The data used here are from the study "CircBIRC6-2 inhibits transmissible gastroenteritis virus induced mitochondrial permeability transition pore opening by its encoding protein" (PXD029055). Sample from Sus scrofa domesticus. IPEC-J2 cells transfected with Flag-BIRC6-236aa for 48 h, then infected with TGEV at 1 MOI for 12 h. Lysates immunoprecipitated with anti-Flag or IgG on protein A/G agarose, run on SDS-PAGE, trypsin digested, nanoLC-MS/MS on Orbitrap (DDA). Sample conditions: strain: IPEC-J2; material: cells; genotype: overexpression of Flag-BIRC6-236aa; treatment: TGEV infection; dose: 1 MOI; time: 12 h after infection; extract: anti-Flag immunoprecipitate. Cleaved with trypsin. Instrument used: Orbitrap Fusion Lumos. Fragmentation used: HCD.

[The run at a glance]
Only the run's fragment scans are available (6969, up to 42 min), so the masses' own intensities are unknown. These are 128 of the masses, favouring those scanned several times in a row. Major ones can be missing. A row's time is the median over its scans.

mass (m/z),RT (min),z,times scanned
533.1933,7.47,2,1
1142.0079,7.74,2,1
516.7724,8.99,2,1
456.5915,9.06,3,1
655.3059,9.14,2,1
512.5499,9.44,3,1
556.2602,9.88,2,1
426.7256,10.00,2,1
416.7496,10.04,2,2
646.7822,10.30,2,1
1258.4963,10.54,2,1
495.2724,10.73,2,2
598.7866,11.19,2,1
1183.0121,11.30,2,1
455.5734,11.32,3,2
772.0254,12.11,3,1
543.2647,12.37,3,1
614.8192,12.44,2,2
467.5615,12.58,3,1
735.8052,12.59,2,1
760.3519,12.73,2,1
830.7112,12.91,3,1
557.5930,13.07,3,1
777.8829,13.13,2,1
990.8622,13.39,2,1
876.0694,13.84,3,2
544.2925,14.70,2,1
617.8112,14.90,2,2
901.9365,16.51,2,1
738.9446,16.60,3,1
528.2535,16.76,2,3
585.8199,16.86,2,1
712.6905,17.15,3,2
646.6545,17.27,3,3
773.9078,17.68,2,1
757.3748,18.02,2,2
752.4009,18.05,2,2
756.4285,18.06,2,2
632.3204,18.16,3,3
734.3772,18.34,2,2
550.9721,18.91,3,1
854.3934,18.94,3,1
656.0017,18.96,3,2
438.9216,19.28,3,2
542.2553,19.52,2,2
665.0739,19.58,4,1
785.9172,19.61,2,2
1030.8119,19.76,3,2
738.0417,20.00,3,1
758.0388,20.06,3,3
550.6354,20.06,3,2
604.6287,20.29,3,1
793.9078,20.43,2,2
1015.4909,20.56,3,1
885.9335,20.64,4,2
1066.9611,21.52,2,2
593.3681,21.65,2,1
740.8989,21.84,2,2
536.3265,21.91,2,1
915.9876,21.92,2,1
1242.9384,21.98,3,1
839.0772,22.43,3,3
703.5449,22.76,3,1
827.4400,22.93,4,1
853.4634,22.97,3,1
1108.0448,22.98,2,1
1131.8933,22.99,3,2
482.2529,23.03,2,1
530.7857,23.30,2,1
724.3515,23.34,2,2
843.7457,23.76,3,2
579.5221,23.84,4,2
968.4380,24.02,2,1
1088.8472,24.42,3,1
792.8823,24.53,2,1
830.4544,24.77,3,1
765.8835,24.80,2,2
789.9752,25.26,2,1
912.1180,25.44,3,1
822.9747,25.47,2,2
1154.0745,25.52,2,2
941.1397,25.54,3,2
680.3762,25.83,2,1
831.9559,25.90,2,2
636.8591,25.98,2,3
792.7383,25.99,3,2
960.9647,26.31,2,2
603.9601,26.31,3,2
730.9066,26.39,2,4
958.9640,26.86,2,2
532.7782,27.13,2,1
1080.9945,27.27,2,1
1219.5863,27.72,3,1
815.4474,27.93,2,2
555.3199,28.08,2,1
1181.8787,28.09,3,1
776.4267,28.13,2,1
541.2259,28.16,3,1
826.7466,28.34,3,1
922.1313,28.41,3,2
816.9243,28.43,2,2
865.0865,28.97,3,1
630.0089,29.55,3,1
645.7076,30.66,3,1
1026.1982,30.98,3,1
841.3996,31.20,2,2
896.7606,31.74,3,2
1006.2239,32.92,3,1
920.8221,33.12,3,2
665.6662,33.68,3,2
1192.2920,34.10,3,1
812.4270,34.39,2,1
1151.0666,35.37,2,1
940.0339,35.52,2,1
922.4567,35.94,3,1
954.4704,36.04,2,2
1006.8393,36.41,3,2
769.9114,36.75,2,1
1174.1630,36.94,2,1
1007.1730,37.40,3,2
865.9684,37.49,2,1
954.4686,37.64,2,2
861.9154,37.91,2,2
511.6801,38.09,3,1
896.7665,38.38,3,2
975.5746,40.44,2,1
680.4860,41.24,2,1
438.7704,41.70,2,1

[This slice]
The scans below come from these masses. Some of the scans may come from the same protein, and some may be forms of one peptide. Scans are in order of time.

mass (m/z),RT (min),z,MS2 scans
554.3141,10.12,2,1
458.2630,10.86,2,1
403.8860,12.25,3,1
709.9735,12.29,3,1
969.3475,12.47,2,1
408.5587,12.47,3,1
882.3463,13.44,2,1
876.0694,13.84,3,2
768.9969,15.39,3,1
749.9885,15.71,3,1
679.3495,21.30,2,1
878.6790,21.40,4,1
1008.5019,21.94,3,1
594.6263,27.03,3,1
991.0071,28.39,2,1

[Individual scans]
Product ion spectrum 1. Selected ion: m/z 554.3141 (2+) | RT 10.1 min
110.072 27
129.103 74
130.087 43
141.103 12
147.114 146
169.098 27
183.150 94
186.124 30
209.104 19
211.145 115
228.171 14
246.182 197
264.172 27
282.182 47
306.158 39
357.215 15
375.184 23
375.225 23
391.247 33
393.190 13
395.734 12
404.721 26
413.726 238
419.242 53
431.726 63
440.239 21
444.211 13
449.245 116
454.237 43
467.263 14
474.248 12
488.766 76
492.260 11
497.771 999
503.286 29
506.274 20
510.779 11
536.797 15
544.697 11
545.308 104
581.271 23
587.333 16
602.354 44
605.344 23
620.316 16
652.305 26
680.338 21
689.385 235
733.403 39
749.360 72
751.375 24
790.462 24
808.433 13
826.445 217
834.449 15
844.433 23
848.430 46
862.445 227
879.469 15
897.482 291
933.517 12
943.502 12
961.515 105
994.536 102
Explained peaks:
  147.114 y1+
  246.182 y2+
  375.225 y3+
  503.286 y4+
  602.354 y5+
  689.385 y6+
  826.445 y7+
  413.726 y7++
  897.482 y8+
  449.245 y8++
  994.536 y9+
  497.771 y9++
  211.145 b2+
  282.182 b3+
  419.242 b4+
  506.274 b5+
  605.344 b6+
  733.403 b7+
  862.445 b8+
  431.726 b8++
  961.515 b9+
  129.103 y1-H2O+
  130.087 y1-NH3+
  228.171 y2-H2O+
  357.215 y3-H2O+
  808.433 y7-H2O+
  404.721 y7-H2O++
  879.469 y8-H2O+
  440.239 y8-H2O++
  488.766 y9-H2O++
  264.172 b3-H2O+
  587.333 b6-H2O+
  844.433 b8-H2O+
  943.502 b9-H2O+
  183.150 a2+
  391.247 a4+
  834.449 a8+
  933.517 a9+
  545.308 precursor-H2O++
  141.103 internal PA-CO
  169.098 internal PA
  209.104 internal AH
  306.158 internal PAH
  393.190 internal PAHS
  444.211 internal SVQE
  492.260 internal PAHSV
  620.316 internal PAHSVQ
  110.072 imm. H
Sequence: LPAHSVQEVK (0.99)

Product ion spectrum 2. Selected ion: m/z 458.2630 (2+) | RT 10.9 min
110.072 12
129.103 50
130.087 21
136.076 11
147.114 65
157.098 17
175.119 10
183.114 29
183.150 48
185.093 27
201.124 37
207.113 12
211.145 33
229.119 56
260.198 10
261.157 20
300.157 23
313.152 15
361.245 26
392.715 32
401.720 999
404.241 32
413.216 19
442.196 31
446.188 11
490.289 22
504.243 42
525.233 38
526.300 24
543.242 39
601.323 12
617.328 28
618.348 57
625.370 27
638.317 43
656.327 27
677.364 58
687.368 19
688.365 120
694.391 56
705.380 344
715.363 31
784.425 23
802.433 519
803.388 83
Explained peaks:
  147.114 y1+
  260.198 y2+
  361.245 y3+
  490.289 y4+
  618.348 y5+
  705.380 y6+
  802.433 y7+
  401.720 y7++
  211.145 b2+
  656.327 b6+
  129.103 y1-H2O+
  130.087 y1-NH3+
  601.323 y5-NH3+
  687.368 y6-H2O+
  784.425 y7-H2O+
  392.715 y7-H2O++
  638.317 b6-H2O+
  183.150 a2+
  157.098 internal PS-CO
  185.093 internal PS
  313.152 internal PSQ
  442.196 internal PSQE
  446.188 internal SQET
  543.242 internal PSQET
Sequence: IPSQETIK (0.99)

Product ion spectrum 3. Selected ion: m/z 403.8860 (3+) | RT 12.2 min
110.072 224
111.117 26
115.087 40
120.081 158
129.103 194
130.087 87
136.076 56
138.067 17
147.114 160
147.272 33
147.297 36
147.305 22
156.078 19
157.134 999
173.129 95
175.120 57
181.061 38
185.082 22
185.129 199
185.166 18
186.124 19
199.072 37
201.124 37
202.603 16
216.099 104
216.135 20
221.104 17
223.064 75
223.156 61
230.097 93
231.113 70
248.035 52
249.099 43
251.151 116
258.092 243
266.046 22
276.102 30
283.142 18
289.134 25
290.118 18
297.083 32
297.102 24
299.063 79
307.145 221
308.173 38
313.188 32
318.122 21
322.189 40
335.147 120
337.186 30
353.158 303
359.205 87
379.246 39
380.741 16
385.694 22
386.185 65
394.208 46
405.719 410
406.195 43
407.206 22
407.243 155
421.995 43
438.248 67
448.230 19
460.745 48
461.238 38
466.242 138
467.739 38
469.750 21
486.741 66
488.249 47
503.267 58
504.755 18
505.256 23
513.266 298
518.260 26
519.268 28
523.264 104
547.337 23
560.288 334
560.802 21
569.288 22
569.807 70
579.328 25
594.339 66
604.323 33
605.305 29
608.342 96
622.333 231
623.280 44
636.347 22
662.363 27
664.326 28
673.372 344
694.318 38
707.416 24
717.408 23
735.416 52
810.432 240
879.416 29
Explained peaks:
  147.114 y1+
  307.145 y2+
  202.603 y3++
  503.267 y4+
  560.288 y5+
  673.372 y6+
  337.186 y6++
  810.432 y7+
  405.719 y7++
  469.750 y8++
  513.266 y9++
  569.807 y10++
  185.129 b2+
  129.103 y1-H2O+
  130.087 y1-NH3+
  289.134 y2-H2O+
  290.118 y2-NH3+
  386.185 y3-H2O+
  461.238 y8-NH3++
  504.755 y9-NH3++
  560.802 y10-H2O++
  519.268 b5-H2O+
  523.264 b10-H2O++
  157.134 a2+
  173.129 internal LS-CO
  201.124 internal LS
  216.099 internal SQ
  223.156 internal HL-CO
  230.097 internal PC(+57.02)-CO
  251.151 internal HL
  258.092 internal PC(+57.02)
  308.173 internal HLG
  335.147 internal SQH-H2O
  353.158 internal SQH
  407.243 internal HLGV
  466.242 internal LSQH
  110.072 imm. H
  505.256 y9-NH3++ isotope
Sequence: ALSQHLGVPC(+57.02)K (0.99)

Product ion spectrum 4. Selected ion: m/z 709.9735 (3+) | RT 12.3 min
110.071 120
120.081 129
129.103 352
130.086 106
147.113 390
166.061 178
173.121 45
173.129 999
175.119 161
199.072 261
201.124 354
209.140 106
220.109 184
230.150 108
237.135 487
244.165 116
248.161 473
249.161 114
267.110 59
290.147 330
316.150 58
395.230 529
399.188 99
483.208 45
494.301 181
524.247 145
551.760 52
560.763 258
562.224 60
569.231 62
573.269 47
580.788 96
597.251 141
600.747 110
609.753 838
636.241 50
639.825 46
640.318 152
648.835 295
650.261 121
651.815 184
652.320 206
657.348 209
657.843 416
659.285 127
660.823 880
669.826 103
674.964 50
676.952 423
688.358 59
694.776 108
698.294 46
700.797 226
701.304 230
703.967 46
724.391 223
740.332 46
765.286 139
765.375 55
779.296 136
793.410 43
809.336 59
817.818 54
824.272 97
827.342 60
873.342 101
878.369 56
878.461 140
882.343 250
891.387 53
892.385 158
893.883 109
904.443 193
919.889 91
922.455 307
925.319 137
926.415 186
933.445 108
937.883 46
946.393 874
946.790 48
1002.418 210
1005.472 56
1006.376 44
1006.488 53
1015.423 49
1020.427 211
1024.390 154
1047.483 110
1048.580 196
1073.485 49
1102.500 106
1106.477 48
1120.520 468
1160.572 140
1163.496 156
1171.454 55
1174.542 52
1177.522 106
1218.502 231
Explained peaks:
  175.119 y1+
  290.147 y2+
  636.241 y5+
  765.286 y6+
  878.369 y7+
  1106.477 y9+
  1163.496 y10+
  817.818 y13++
  882.343 y14++
  946.393 y15++
  676.952 y16+++
  237.135 b2+
  483.208 b7++
  569.231 b9++
  919.889 b15++
  873.342 y14-H2O++
  937.883 y15-NH3++
  209.140 a2+
  703.967 precursor-H2O+++
  110.071 imm. H
Sequence: VHKEC(+71.04)C(+57.02)HGDLLEC(+57.02)ADDR (0.75); else something else (0.25)

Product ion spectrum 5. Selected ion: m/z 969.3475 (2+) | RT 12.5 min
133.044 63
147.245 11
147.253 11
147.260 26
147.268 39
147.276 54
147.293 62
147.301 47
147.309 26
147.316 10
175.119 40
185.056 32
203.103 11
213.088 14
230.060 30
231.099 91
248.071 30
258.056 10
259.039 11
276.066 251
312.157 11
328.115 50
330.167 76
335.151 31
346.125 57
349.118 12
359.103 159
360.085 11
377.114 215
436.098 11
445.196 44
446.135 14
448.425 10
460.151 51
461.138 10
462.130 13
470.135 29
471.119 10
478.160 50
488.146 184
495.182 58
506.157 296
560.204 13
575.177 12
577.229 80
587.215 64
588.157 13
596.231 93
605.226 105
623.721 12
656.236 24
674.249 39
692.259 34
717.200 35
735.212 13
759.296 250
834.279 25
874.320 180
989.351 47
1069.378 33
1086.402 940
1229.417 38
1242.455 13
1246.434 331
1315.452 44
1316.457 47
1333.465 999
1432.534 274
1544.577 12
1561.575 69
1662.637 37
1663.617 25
Explained peaks:
  175.119 y1+
  335.151 y2+
  495.182 y3+
  596.231 y4+
  759.296 y5+
  874.320 y6+
  989.351 y7+
  1086.402 y8+
  1246.434 y9+
  623.721 y9++
  1333.465 y10+
  1432.534 y11+
  1561.575 y12+
  1662.637 y13+
  276.066 b2+
  377.114 b3+
  506.157 b4+
  605.226 b5+
  692.259 b6+
  478.160 y3-NH3+
  1069.378 y8-NH3+
  1229.417 y9-NH3+
  1315.452 y10-H2O+
  258.056 b2-H2O+
  359.103 b3-H2O+
  488.146 b4-H2O+
  587.215 b5-H2O+
  674.249 b6-H2O+
  834.279 b7-H2O+
  133.044 a1+
  248.071 a2+
  349.118 a3+
  577.229 a5+
  203.103 internal TE-CO
  213.088 internal PD
  231.099 internal TE
  312.157 internal TEV-H2O
  328.115 internal PDD
  330.167 internal TEV
  346.125 internal DTE
  445.196 internal DTEV
  460.151 internal SC(+57.02)PD
  1316.457 y10-H2O+ isotope
Sequence: C(+57.02)DTEVSC(+57.02)PDDYTC(+57.02)C(+57.02)R (0.99)

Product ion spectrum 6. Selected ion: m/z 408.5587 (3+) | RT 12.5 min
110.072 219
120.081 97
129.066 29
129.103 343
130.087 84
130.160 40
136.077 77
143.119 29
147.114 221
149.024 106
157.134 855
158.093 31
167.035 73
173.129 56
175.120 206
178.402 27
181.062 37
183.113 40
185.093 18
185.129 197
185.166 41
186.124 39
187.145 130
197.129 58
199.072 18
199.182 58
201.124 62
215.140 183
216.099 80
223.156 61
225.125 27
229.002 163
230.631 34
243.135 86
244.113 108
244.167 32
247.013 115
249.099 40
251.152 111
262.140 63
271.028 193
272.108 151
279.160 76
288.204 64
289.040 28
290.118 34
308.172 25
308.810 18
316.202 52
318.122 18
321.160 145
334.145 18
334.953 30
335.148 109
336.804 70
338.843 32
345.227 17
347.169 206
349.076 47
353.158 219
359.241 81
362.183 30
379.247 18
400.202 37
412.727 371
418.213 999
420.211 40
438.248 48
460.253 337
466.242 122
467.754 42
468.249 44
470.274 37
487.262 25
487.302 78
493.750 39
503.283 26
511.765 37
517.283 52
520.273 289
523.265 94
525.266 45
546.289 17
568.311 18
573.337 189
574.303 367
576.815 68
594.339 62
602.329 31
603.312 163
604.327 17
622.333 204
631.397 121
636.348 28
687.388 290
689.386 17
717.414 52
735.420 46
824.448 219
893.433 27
Against scan 3, the neutral mass is about 14.02 Da heavier. The peaks in common include that scan's b2+ and y1+. Moved by the same mass: scan 3's y2+ to 321.160, y4+ to 517.283, y5+ to 574.303, y6+ to 687.388, y7+ to 824.448.
Explained peaks:
  147.114 y1+
  321.160 y2+
  418.213 y3+
  517.283 y4+
  574.303 y5+
  687.388 y6+
  824.448 y7+
  412.727 y7++
  520.273 y9++
  576.815 y10++
  185.129 b2+
  129.103 y1-H2O+
  130.087 y1-NH3+
  400.202 y3-H2O+
  468.249 y8-NH3++
  511.765 y9-NH3++
  157.134 a2+
  244.167 a3+
  173.129 internal LS-CO
  183.113 internal LS-H2O
  197.129 internal VP
  201.124 internal LS
  216.099 internal SQ
  223.156 internal HL-CO
  244.113 internal PC(+71.04)-CO
  251.152 internal HL
  272.108 internal PC(+71.04)
  308.172 internal HLG
  335.148 internal SQH-H2O
  353.158 internal SQH
  466.242 internal LSQH
  110.072 imm. H
Sequence: ALSQHLGVPC(+71.04)K (0.90)

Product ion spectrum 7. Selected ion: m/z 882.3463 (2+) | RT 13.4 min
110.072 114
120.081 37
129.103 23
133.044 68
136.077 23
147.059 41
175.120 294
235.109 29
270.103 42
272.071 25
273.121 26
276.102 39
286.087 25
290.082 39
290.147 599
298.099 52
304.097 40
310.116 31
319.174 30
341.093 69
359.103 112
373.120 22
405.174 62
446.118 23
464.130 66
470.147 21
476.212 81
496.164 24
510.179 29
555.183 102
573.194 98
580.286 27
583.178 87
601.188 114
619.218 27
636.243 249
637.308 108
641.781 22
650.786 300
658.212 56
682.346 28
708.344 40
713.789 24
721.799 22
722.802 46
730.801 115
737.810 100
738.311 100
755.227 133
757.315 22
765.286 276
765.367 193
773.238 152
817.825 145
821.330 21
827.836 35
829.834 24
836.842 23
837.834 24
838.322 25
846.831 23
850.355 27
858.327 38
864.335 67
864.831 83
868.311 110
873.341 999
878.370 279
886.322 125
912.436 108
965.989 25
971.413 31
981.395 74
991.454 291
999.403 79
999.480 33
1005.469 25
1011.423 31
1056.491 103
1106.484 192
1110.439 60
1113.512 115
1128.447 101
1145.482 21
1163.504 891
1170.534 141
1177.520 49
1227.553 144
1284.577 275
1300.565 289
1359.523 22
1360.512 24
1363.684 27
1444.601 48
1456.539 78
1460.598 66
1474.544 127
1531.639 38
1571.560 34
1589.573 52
Explained peaks:
  175.120 y1+
  290.147 y2+
  405.174 y3+
  476.212 y4+
  636.243 y5+
  765.286 y6+
  878.370 y7+
  991.454 y8+
  1106.484 y9+
  1163.504 y10+
  1300.565 y11+
  650.786 y11++
  1460.598 y12+
  730.801 y12++
  304.097 b2+
  464.130 b3+
  601.188 b4+
  658.212 b5+
  773.238 b6+
  886.322 b7+
  999.403 b8+
  1128.447 b9+
  1359.523 b11+
  1474.544 b12+
  1589.573 b13+
  273.121 y2-NH3+
  619.218 y5-NH3+
  641.781 y11-H2O++
  721.799 y12-H2O++
  286.087 b2-H2O+
  446.118 b3-H2O+
  583.178 b4-H2O+
  755.227 b6-H2O+
  868.311 b7-H2O+
  981.395 b8-H2O+
  1110.439 b9-H2O+
  1456.539 b12-H2O+
  1571.560 b13-H2O+
  276.102 a2+
  573.194 a4+
  858.327 a7+
  971.413 a8+
  873.341 precursor-H2O++
  270.103 internal C(+57.02)H-CO
  272.071 internal EC(+57.02)-H2O
  290.082 internal EC(+57.02)
  298.099 internal C(+57.02)H
  310.116 internal HGD
  470.147 internal C(+57.02)HGD
  110.072 imm. H
  133.044 imm. C(cam)
Sequence: E(+14.02)C(+57.02)C(+57.02)HGDLLEC(+57.02)ADDR (0.90)

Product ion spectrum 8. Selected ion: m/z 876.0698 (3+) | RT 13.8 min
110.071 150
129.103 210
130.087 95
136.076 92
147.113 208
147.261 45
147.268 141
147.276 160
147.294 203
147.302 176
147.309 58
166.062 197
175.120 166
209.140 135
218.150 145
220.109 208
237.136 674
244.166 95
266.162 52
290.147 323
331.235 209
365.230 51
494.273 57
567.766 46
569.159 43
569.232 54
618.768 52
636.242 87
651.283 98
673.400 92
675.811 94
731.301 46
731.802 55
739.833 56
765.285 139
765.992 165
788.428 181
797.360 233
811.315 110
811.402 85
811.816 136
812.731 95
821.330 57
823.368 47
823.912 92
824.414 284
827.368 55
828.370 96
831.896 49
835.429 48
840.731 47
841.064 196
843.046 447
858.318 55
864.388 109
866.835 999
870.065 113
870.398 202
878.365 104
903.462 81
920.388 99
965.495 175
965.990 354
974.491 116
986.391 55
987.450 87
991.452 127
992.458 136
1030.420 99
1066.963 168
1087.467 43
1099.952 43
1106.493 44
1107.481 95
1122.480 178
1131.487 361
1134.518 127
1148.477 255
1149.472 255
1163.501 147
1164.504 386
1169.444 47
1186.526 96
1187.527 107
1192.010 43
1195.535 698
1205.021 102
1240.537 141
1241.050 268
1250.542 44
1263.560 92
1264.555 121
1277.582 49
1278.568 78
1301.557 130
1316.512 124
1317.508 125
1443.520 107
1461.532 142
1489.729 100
Explained peaks: no assignments
Sequence: not identified

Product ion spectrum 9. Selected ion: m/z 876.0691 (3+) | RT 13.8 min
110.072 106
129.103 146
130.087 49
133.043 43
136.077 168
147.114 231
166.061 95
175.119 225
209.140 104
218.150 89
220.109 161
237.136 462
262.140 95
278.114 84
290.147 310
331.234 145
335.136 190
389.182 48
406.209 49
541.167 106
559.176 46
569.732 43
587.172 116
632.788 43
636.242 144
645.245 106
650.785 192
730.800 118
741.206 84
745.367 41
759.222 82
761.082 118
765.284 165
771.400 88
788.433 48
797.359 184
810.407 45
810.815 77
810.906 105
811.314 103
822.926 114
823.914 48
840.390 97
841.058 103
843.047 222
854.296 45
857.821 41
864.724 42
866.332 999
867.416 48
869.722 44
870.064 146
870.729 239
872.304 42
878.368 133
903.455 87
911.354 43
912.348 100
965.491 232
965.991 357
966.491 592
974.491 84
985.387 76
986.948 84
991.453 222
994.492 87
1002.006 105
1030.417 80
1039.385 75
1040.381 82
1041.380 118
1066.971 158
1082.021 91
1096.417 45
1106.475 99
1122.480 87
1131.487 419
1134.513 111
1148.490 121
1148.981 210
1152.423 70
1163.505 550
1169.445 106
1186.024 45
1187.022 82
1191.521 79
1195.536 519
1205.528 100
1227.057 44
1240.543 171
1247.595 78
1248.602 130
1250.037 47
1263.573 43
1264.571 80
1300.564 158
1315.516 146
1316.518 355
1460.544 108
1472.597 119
Explained peaks:
  147.114 y1+
  218.150 y2+
  331.234 y3+
  788.433 y7+
  903.455 y8+
  974.491 y9+
  1134.513 y10+
  1263.573 y11+
  745.367 y13++
  986.948 y17++
  1066.971 y18++
  1131.487 y19++
  1195.536 y20++
  797.359 y20+++
  843.047 y21+++
  237.136 b2+
  1148.490 b19++
  1240.543 b21++
  129.103 y1-H2O+
  130.087 y1-NH3+
  771.400 y7-NH3+
  1122.480 y19-H2O++
  1187.022 y20-NH3++
  209.140 a2+
  870.064 precursor-H2O+++
  110.072 imm. H
  133.043 imm. C(cam)
  1148.981 b19++ isotope
Sequence: VHKEC(+57.02)C(+71.04)HGDLLEC(+57.02)ADDRADLAK (0.70); else something else (0.30)

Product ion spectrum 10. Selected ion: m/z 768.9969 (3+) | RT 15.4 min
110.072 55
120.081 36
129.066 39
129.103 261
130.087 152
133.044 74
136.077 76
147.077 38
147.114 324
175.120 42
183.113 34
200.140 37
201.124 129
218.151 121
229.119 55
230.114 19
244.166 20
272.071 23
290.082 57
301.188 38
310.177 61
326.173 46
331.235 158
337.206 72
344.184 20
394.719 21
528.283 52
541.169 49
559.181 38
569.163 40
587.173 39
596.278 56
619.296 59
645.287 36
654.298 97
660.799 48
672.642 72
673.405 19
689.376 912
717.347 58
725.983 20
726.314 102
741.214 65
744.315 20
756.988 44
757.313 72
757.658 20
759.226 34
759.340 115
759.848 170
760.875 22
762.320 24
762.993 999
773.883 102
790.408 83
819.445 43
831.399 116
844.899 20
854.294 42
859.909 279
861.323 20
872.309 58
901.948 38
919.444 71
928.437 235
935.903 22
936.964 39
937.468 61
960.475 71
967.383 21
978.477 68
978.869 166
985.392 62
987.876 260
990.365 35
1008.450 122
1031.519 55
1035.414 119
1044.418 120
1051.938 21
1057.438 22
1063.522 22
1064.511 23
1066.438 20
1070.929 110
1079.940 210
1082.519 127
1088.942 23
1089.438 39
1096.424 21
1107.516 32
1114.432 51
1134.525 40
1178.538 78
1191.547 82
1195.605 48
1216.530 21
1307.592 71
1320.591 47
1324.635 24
Explained peaks:
  147.114 y1+
  218.151 y2+
  331.235 y3+
  673.405 y6+
  337.206 y6++
  394.719 y7++
  960.475 y8+
  1031.519 y9+
  1191.547 y10+
  596.278 y10++
  1320.591 y11+
  660.799 y11++
  717.347 y12++
  773.883 y13++
  831.399 y14++
  859.909 y15++
  928.437 y16++
  619.296 y16+++
  1008.450 y17++
  672.642 y17+++
  725.983 y18+++
  290.082 b2+
  587.173 b4+
  759.226 b6+
  872.309 b7+
  985.392 b8+
  1114.432 b9+
  987.876 b16++
  1044.418 b17++
  1079.940 b18++
  129.103 y1-H2O+
  130.087 y1-NH3+
  200.140 y2-H2O+
  201.124 y2-NH3+
  272.071 b2-H2O+
  569.163 b4-H2O+
  741.214 b6-H2O+
  854.294 b7-H2O+
  967.383 b8-H2O+
  1096.424 b9-H2O+
  978.869 b16-H2O++
  1035.414 b17-H2O++
  1070.929 b18-H2O++
  559.181 a4+
  762.993 precursor-H2O+++
  229.119 internal DL
  110.072 imm. H
  133.044 imm. C(cam)
Sequence: EC(+57.02)C(+57.02)HGDLLEC(+57.02)AD(+57.02)DRADLAK (0.65); else EC(+57.02)C(+57.02)HGDLLEC(+57.02)ADD(+57.02)RADLAK (0.10); else something else (0.25)

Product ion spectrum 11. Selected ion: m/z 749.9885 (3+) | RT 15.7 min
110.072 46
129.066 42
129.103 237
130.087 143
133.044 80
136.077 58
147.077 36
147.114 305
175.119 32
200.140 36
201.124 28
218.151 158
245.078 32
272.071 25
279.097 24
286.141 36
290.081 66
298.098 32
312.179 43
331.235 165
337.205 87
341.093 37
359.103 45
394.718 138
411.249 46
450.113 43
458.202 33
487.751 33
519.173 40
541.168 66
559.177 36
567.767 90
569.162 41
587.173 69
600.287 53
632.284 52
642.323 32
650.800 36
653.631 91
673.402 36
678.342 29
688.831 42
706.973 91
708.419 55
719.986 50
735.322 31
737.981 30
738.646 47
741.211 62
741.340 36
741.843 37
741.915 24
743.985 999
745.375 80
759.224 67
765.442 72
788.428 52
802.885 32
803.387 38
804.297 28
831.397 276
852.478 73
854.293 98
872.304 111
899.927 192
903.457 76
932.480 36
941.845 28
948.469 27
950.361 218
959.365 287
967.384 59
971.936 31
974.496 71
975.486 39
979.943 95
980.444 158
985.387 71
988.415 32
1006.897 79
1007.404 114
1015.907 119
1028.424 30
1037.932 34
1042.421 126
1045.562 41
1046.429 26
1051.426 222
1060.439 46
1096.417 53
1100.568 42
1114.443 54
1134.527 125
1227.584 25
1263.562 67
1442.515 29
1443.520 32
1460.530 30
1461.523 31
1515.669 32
Explained peaks:
  147.114 y1+
  218.151 y2+
  331.235 y3+
  673.402 y6+
  337.205 y6++
  788.428 y7+
  394.718 y7++
  903.457 y8+
  974.496 y9+
  487.751 y9++
  1134.527 y10+
  567.767 y10++
  1263.562 y11+
  632.284 y11++
  688.831 y12++
  745.375 y13++
  802.885 y14++
  831.397 y15++
  899.927 y16++
  600.287 y16+++
  979.943 y17++
  653.631 y17+++
  706.973 y18+++
  290.081 b2+
  450.113 b3+
  587.173 b4+
  759.224 b6+
  872.304 b7+
  985.387 b8+
  1114.443 b9+
  1460.530 b12+
  959.365 b16++
  1015.907 b17++
  1051.426 b18++
  129.103 y1-H2O+
  130.087 y1-NH3+
  200.140 y2-H2O+
  201.124 y2-NH3+
  272.071 b2-H2O+
  569.162 b4-H2O+
  741.211 b6-H2O+
  854.293 b7-H2O+
  967.384 b8-H2O+
  1096.417 b9-H2O+
  1442.515 b12-H2O+
  950.361 b16-H2O++
  1006.897 b17-H2O++
  1042.421 b18-H2O++
  559.177 a4+
  743.985 precursor-H2O+++
  286.141 internal GDL
  298.098 internal C(+57.02)H
  458.202 internal ADDR
  110.072 imm. H
  133.044 imm. C(cam)
  803.387 y14++ isotope
  980.444 y17++ isotope
  1007.404 b17-H2O++ isotope
  1443.520 b12-H2O+ isotope
  1461.523 b12+ isotope
Sequence: EC(+57.02)C(+57.02)HGDLLEC(+57.02)ADDRADLAK (0.99)

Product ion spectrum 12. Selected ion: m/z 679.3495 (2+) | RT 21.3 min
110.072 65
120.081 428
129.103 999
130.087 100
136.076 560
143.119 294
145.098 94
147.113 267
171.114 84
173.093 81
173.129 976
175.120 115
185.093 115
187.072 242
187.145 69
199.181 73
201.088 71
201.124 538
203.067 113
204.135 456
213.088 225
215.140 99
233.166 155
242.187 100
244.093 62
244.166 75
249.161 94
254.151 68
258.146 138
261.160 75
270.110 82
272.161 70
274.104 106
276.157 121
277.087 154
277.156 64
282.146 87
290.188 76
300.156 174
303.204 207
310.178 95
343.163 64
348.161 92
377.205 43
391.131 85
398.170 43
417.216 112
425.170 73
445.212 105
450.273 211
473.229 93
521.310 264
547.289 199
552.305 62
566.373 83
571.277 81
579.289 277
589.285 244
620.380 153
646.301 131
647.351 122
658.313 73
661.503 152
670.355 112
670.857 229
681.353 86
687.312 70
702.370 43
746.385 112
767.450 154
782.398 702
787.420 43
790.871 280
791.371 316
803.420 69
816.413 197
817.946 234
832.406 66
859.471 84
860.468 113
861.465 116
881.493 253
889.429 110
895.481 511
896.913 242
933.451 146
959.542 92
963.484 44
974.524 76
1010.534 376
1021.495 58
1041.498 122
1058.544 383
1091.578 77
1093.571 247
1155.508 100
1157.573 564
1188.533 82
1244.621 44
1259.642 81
Explained peaks:
  147.113 y1+
  310.178 y2+
  552.305 y4+
  681.353 y5+
  782.398 y6+
  895.481 y7+
  1058.544 y8+
  187.072 b2+
  300.156 b3+
  129.103 y1-H2O+
  130.087 y1-NH3+
  282.146 b3-H2O+
  445.212 b4-H2O+
  272.161 a3+
  473.229 internal ITEE
  136.076 imm. Y
Sequence: EGIYITEEIYK (0.50); else EGLYITEEIYK (0.50)

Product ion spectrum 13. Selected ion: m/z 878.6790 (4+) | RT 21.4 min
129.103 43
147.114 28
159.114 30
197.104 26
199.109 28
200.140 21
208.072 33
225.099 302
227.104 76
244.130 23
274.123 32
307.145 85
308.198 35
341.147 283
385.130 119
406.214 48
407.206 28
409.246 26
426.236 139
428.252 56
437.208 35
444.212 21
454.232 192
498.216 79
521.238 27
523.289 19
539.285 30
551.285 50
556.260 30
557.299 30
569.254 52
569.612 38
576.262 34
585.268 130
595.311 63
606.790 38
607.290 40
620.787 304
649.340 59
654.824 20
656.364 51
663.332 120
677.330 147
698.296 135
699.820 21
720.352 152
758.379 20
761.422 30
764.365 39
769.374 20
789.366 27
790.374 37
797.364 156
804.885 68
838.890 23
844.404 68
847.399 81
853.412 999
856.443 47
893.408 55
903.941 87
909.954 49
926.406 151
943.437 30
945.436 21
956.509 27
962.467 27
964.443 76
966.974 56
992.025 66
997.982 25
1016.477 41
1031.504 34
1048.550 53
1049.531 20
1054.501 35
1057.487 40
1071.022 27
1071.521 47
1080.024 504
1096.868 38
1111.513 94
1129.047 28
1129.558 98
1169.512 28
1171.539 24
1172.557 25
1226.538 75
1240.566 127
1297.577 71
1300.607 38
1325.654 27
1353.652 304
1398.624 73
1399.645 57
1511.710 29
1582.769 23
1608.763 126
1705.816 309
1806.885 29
Explained peaks:
  147.114 y1+
  307.145 y2+
  406.214 y3+
  521.238 y4+
  649.340 y5+
  764.365 y6+
  893.408 y7+
  964.443 y8+
  1111.513 y9+
  556.260 y9++
  1226.538 y10+
  1297.577 y11+
  1398.624 y12+
  699.820 y12++
  1511.710 y13+
  1608.763 y14+
  804.885 y14++
  1705.816 y15+
  853.412 y15++
  909.954 y16++
  966.974 y17++
  1031.504 y18++
  1080.024 y19++
  720.352 y19+++
  225.099 b2+
  385.130 b3+
  498.216 b4+
  569.254 b5+
  698.296 b6+
  797.364 b7+
  926.406 b8+
  1054.501 b9+
  585.268 b10++
  1240.566 b11+
  620.787 b11++
  1353.652 b12+
  677.330 b12++
  790.374 b14++
  847.399 b15++
  1806.885 b16+
  903.941 b16++
  129.103 y1-H2O+
  844.404 y15-H2O++
  1071.022 y19-H2O++
  576.262 b10-H2O++
  838.890 b15-NH3++
  197.104 a2+
  769.374 a7+
  1325.654 a12+
  199.109 internal PE-CO
  227.104 internal PE
  244.130 internal KD
  274.123 internal C(+57.02)I
  308.198 internal LPP
  341.147 internal PEN
  409.246 internal PPLT
  428.252 internal KDAI
  444.212 internal EKDA
  454.232 internal IPEN
  551.285 internal PENLP
  595.311 internal PPLTAD
  1071.521 y19-H2O++ isotope
Sequence: SHC(+57.02)IAEVEKDAIPENLPPLTADFAEDKDVC(+57.02)K (0.99)

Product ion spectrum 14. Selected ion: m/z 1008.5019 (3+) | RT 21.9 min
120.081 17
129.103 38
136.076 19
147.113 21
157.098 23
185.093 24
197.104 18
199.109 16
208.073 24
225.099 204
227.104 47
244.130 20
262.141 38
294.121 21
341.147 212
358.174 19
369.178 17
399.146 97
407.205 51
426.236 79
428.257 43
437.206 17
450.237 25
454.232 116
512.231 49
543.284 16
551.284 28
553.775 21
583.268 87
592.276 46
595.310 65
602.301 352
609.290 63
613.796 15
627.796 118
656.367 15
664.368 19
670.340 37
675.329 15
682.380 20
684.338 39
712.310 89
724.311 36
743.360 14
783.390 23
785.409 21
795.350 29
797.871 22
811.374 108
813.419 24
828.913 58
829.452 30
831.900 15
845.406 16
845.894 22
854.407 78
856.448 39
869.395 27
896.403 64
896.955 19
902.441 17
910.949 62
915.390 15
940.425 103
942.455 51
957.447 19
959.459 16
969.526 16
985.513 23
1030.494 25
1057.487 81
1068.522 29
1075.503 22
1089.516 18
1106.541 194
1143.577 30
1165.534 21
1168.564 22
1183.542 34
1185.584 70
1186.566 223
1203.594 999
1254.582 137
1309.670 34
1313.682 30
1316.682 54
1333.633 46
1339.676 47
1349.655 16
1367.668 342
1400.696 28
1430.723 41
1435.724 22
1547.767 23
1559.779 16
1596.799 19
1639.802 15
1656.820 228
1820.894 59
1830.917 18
Explained peaks:
  147.113 y1+
  262.141 y2+
  609.290 y5+
  724.311 y6+
  795.350 y7+
  896.403 y8+
  1106.541 y10+
  553.775 y10++
  1203.594 y11+
  602.301 y11++
  1316.682 y12+
  1430.723 y13+
  1656.820 y15+
  828.913 y15++
  225.099 b2+
  399.146 b3+
  512.231 b4+
  583.268 b5+
  712.310 b6+
  811.374 b7+
  940.425 b8+
  1068.522 b9+
  1183.542 b10+
  592.276 b10++
  1254.582 b11+
  627.796 b11++
  1367.668 b12+
  684.338 b12++
  854.407 b15++
  1820.894 b16+
  910.949 b16++
  129.103 y1-H2O+
  244.130 y2-H2O+
  1089.516 y10-NH3+
  1185.584 y11-H2O+
  1186.566 y11-NH3+
  1639.802 y15-NH3+
  1165.534 b10-H2O+
  1349.655 b12-H2O+
  675.329 b12-H2O++
  845.406 b15-H2O++
  845.894 b15-NH3++
  902.441 b16-NH3++
  197.104 a2+
  783.390 a7+
  1339.676 a12+
  199.109 internal PE-CO
  227.104 internal PE
  341.147 internal PEN
  454.232 internal IPEN
  551.284 internal PENLP
  595.310 internal PPLTAD
  120.081 imm. F
Sequence: SHC(+71.04)IAEVEKDAIPENLPPLTADFAEDK (0.90)

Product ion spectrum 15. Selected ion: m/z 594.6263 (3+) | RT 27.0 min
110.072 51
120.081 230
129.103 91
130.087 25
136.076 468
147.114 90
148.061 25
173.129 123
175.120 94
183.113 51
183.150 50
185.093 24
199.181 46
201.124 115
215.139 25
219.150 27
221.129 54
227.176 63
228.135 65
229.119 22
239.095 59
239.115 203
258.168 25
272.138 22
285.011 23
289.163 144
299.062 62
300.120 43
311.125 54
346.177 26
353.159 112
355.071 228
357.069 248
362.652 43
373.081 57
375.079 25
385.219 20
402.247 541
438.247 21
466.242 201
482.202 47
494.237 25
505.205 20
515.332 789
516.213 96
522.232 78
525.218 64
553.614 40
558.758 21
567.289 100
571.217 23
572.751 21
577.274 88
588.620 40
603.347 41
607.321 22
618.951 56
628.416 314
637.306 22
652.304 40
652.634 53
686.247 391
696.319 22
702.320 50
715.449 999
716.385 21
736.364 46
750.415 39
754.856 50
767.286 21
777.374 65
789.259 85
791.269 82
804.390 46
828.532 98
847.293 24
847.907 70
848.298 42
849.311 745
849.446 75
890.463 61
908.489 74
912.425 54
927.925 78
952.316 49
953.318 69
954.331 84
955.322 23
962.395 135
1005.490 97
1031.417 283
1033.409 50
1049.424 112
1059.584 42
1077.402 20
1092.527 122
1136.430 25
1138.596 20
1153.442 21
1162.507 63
Explained peaks:
  175.120 y1+
  289.163 y2+
  402.247 y3+
  515.332 y4+
  258.168 y4++
  628.416 y5+
  715.449 y6+
  828.532 y7+
  791.269 b6+
  954.331 b7+
  272.138 y2-NH3+
  385.219 y3-NH3+
  588.620 precursor-H2O+++
  136.076 imm. Y
Sequence: (+57.02)-MPC(+57.02)TEDYLSLILNR (0.35); else MPC(+57.02)TE(+57.02)DYLSLILNR (0.20); else MPC(+57.02)TED(+57.02)YLSLILNR (0.15); else something else (0.30)

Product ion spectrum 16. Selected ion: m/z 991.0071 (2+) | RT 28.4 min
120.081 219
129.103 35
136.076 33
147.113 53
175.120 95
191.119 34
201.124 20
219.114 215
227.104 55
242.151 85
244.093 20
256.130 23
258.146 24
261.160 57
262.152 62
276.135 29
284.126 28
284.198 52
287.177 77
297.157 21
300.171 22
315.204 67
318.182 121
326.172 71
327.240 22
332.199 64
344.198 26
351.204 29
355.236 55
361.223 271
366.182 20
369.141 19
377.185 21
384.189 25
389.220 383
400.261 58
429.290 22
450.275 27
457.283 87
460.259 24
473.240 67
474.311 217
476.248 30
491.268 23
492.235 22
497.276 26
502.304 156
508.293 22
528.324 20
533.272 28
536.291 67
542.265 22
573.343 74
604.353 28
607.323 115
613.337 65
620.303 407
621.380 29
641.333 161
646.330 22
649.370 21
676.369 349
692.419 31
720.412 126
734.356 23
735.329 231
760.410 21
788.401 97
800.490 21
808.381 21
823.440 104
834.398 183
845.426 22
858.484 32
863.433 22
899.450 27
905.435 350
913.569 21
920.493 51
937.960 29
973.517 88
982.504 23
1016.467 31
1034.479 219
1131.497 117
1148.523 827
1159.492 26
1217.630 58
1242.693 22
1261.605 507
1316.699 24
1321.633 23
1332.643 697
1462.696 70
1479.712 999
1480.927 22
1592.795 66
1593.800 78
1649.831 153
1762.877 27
Explained peaks:
  175.120 y1+
  262.152 y2+
  361.223 y3+
  476.248 y4+
  533.272 y5+
  620.303 y6+
  735.329 y7+
  834.398 y8+
  905.435 y9+
  1034.479 y10+
  1148.523 y11+
  1261.605 y12+
  1332.643 y13+
  1479.712 y14+
  1592.795 y15+
  1649.831 y16+
  219.114 b2+
  332.199 b3+
  389.220 b4+
  502.304 b5+
  649.370 b6+
  720.412 b7+
  344.198 y3-NH3+
  1016.467 y10-H2O+
  1131.497 y11-NH3+
  1462.696 y14-NH3+
  191.119 a2+
  474.311 a5+
  621.380 a6+
  692.419 a7+
  242.151 internal ALG
  244.093 internal NE
  261.160 internal IF
  284.198 internal LGI
  318.182 internal GIF
  355.236 internal ALGI
  120.081 imm. F
  1593.800 y15+ isotope
Sequence: FALGIFAINEAVDSGDVSR (0.99)

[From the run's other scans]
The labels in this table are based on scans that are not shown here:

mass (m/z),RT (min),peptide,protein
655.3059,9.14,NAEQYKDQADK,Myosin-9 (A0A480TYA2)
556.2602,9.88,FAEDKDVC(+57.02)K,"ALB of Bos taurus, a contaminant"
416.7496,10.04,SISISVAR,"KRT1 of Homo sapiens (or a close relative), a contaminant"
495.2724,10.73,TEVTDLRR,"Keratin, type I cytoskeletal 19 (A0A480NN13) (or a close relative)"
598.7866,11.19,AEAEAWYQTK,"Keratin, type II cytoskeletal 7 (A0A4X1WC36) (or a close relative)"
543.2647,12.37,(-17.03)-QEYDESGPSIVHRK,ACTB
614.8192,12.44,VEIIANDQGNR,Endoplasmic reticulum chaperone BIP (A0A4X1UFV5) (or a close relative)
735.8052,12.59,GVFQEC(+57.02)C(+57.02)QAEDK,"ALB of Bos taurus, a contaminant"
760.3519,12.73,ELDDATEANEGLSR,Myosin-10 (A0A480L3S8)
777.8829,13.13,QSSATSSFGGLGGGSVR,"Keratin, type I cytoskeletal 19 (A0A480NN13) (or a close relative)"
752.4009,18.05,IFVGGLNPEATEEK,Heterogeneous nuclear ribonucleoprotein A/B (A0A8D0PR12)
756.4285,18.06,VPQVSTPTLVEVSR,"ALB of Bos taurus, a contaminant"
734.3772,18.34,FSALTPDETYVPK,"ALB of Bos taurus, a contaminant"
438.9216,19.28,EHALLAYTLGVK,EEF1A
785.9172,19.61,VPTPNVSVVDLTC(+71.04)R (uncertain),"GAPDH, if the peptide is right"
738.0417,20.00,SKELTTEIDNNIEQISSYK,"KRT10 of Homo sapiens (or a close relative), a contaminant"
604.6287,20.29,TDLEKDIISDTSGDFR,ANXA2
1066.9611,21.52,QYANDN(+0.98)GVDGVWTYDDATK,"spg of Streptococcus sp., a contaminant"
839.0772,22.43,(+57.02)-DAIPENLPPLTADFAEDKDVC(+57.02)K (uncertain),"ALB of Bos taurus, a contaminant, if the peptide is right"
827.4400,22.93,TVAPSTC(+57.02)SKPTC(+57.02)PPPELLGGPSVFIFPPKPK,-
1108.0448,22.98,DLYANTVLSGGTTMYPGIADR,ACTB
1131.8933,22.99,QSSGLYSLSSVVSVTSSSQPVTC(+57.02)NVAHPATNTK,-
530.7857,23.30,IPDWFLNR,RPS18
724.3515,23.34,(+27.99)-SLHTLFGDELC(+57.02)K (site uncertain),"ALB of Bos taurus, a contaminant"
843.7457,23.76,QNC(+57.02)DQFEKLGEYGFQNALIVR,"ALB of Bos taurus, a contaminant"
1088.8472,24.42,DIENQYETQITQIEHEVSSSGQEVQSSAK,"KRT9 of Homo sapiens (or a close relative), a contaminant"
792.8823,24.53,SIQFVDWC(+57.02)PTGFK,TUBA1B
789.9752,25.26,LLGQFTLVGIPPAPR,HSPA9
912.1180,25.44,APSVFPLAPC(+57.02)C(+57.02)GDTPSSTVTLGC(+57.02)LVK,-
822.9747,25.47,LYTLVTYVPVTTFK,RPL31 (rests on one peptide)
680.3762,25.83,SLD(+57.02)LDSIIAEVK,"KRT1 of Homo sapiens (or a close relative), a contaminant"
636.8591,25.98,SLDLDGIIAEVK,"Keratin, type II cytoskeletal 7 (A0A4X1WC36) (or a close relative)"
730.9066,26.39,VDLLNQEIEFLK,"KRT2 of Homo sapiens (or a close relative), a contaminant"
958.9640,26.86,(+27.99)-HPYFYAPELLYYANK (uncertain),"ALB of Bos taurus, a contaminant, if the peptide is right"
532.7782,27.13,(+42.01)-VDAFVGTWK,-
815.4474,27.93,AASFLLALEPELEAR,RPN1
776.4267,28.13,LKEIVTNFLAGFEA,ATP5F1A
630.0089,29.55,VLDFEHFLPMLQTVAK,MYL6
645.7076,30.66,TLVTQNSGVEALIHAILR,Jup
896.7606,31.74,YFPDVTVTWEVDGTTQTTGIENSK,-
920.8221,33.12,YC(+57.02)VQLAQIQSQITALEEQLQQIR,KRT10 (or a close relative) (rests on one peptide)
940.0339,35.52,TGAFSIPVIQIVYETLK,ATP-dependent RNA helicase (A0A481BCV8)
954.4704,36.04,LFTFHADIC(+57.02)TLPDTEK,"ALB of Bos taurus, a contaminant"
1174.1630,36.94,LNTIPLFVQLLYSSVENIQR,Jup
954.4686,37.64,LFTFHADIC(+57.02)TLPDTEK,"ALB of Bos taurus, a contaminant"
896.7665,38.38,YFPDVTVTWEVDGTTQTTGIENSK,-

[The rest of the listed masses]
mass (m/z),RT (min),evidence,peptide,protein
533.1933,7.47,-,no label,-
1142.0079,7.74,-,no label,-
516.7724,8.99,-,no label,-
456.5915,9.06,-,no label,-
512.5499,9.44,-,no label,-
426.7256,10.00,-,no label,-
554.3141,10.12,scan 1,LPAHSVQEVK,Granulin (A0A8D1HG77)
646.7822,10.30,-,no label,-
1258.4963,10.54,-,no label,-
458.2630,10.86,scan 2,IPSQETIK,Granulin (A0A8D1HG77)
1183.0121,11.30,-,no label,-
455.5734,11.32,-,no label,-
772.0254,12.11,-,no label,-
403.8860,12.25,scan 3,ALSQHLGVPC(+57.02)K,Granulin (A0A8D1HG77)
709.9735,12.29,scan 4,VHKEC(+71.04)C(+57.02)HGDLLEC(+57.02)ADDR (uncertain),"ALB of Bos taurus, a contaminant, if the peptide is right"
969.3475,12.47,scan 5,C(+57.02)DTEVSC(+57.02)PDDYTC(+57.02)C(+57.02)R,Granulin (A0A8D1HG77)
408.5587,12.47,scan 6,ALSQHLGVPC(+71.04)K,Granulin (A0A8D1HG77)
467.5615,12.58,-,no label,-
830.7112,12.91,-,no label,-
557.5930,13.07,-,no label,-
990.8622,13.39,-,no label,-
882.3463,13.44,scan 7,E(+14.02)C(+57.02)C(+57.02)HGDLLEC(+57.02)ADDR,"ALB of Bos taurus, a contaminant"
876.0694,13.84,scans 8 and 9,VHKEC(+57.02)C(+71.04)HGDLLEC(+57.02)ADDRADLAK (uncertain),"ALB of Bos taurus, a contaminant, if the peptide is right"
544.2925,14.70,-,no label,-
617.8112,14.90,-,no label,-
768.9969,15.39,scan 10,EC(+57.02)C(+57.02)HGDLLEC(+57.02)AD(+57.02)DRADLAK (uncertain),"ALB of Bos taurus, a contaminant, if the peptide is right"
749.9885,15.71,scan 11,EC(+57.02)C(+57.02)HGDLLEC(+57.02)ADDRADLAK,"ALB of Bos taurus, a contaminant"
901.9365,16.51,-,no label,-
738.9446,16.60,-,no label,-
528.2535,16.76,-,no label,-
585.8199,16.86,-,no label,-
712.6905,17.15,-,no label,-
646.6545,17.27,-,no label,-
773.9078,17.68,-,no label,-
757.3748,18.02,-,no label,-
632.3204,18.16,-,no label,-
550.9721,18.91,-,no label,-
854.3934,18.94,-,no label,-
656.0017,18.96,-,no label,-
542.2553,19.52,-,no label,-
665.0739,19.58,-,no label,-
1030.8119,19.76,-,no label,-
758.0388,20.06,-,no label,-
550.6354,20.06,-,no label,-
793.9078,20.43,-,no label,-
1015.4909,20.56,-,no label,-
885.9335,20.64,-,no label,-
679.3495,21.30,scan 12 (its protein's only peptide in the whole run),EGIYITEEIYK (I or L uncertain),ARG1 (rests on one peptide)
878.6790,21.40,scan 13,SHC(+57.02)IAEVEKDAIPENLPPLTADFAEDKDVC(+57.02)K,"ALB of Bos taurus, a contaminant"
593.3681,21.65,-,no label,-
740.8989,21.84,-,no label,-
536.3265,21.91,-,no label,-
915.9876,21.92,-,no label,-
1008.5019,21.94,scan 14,SHC(+71.04)IAEVEKDAIPENLPPLTADFAEDK,"ALB of Bos taurus, a contaminant"
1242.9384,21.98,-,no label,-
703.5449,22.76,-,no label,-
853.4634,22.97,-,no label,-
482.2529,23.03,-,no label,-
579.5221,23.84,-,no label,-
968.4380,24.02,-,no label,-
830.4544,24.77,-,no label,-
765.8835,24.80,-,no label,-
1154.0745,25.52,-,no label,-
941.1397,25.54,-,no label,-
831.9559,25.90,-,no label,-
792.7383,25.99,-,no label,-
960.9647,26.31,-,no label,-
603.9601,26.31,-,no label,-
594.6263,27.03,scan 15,(+57.02)-MPC(+57.02)TEDYLSLILNR (only a guess),"ALB of Bos taurus, a contaminant, if the peptide is right"
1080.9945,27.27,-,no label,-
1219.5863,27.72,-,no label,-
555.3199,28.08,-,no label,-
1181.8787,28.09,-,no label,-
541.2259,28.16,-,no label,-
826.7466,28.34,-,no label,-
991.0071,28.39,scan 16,FALGIFAINEAVDSGDVSR,ZNF774
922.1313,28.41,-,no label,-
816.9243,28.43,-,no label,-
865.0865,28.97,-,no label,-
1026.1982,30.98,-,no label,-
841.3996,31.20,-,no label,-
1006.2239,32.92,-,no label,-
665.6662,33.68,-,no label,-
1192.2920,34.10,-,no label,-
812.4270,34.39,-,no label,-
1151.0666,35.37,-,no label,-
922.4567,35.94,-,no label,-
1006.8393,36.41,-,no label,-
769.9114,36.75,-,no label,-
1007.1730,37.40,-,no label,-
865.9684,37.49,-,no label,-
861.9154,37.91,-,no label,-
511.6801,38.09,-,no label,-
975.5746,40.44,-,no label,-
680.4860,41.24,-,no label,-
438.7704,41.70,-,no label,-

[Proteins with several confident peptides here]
- Scans 1, 2, 3, 5 and 6: 4 peptides of Granulin (A0A8D1HG77). These scans cover residues 125-135, 263-270 and 341-365 of its 693 residues.
- Scans 7, 11, 13 and 14: 4 peptides of Albumin (ALB, P02769, Bos taurus), a common contaminant. These scans cover residues 267-285 and 310-340 of its 607 residues. Scans 4, 9, 10 and 15 may belong here too.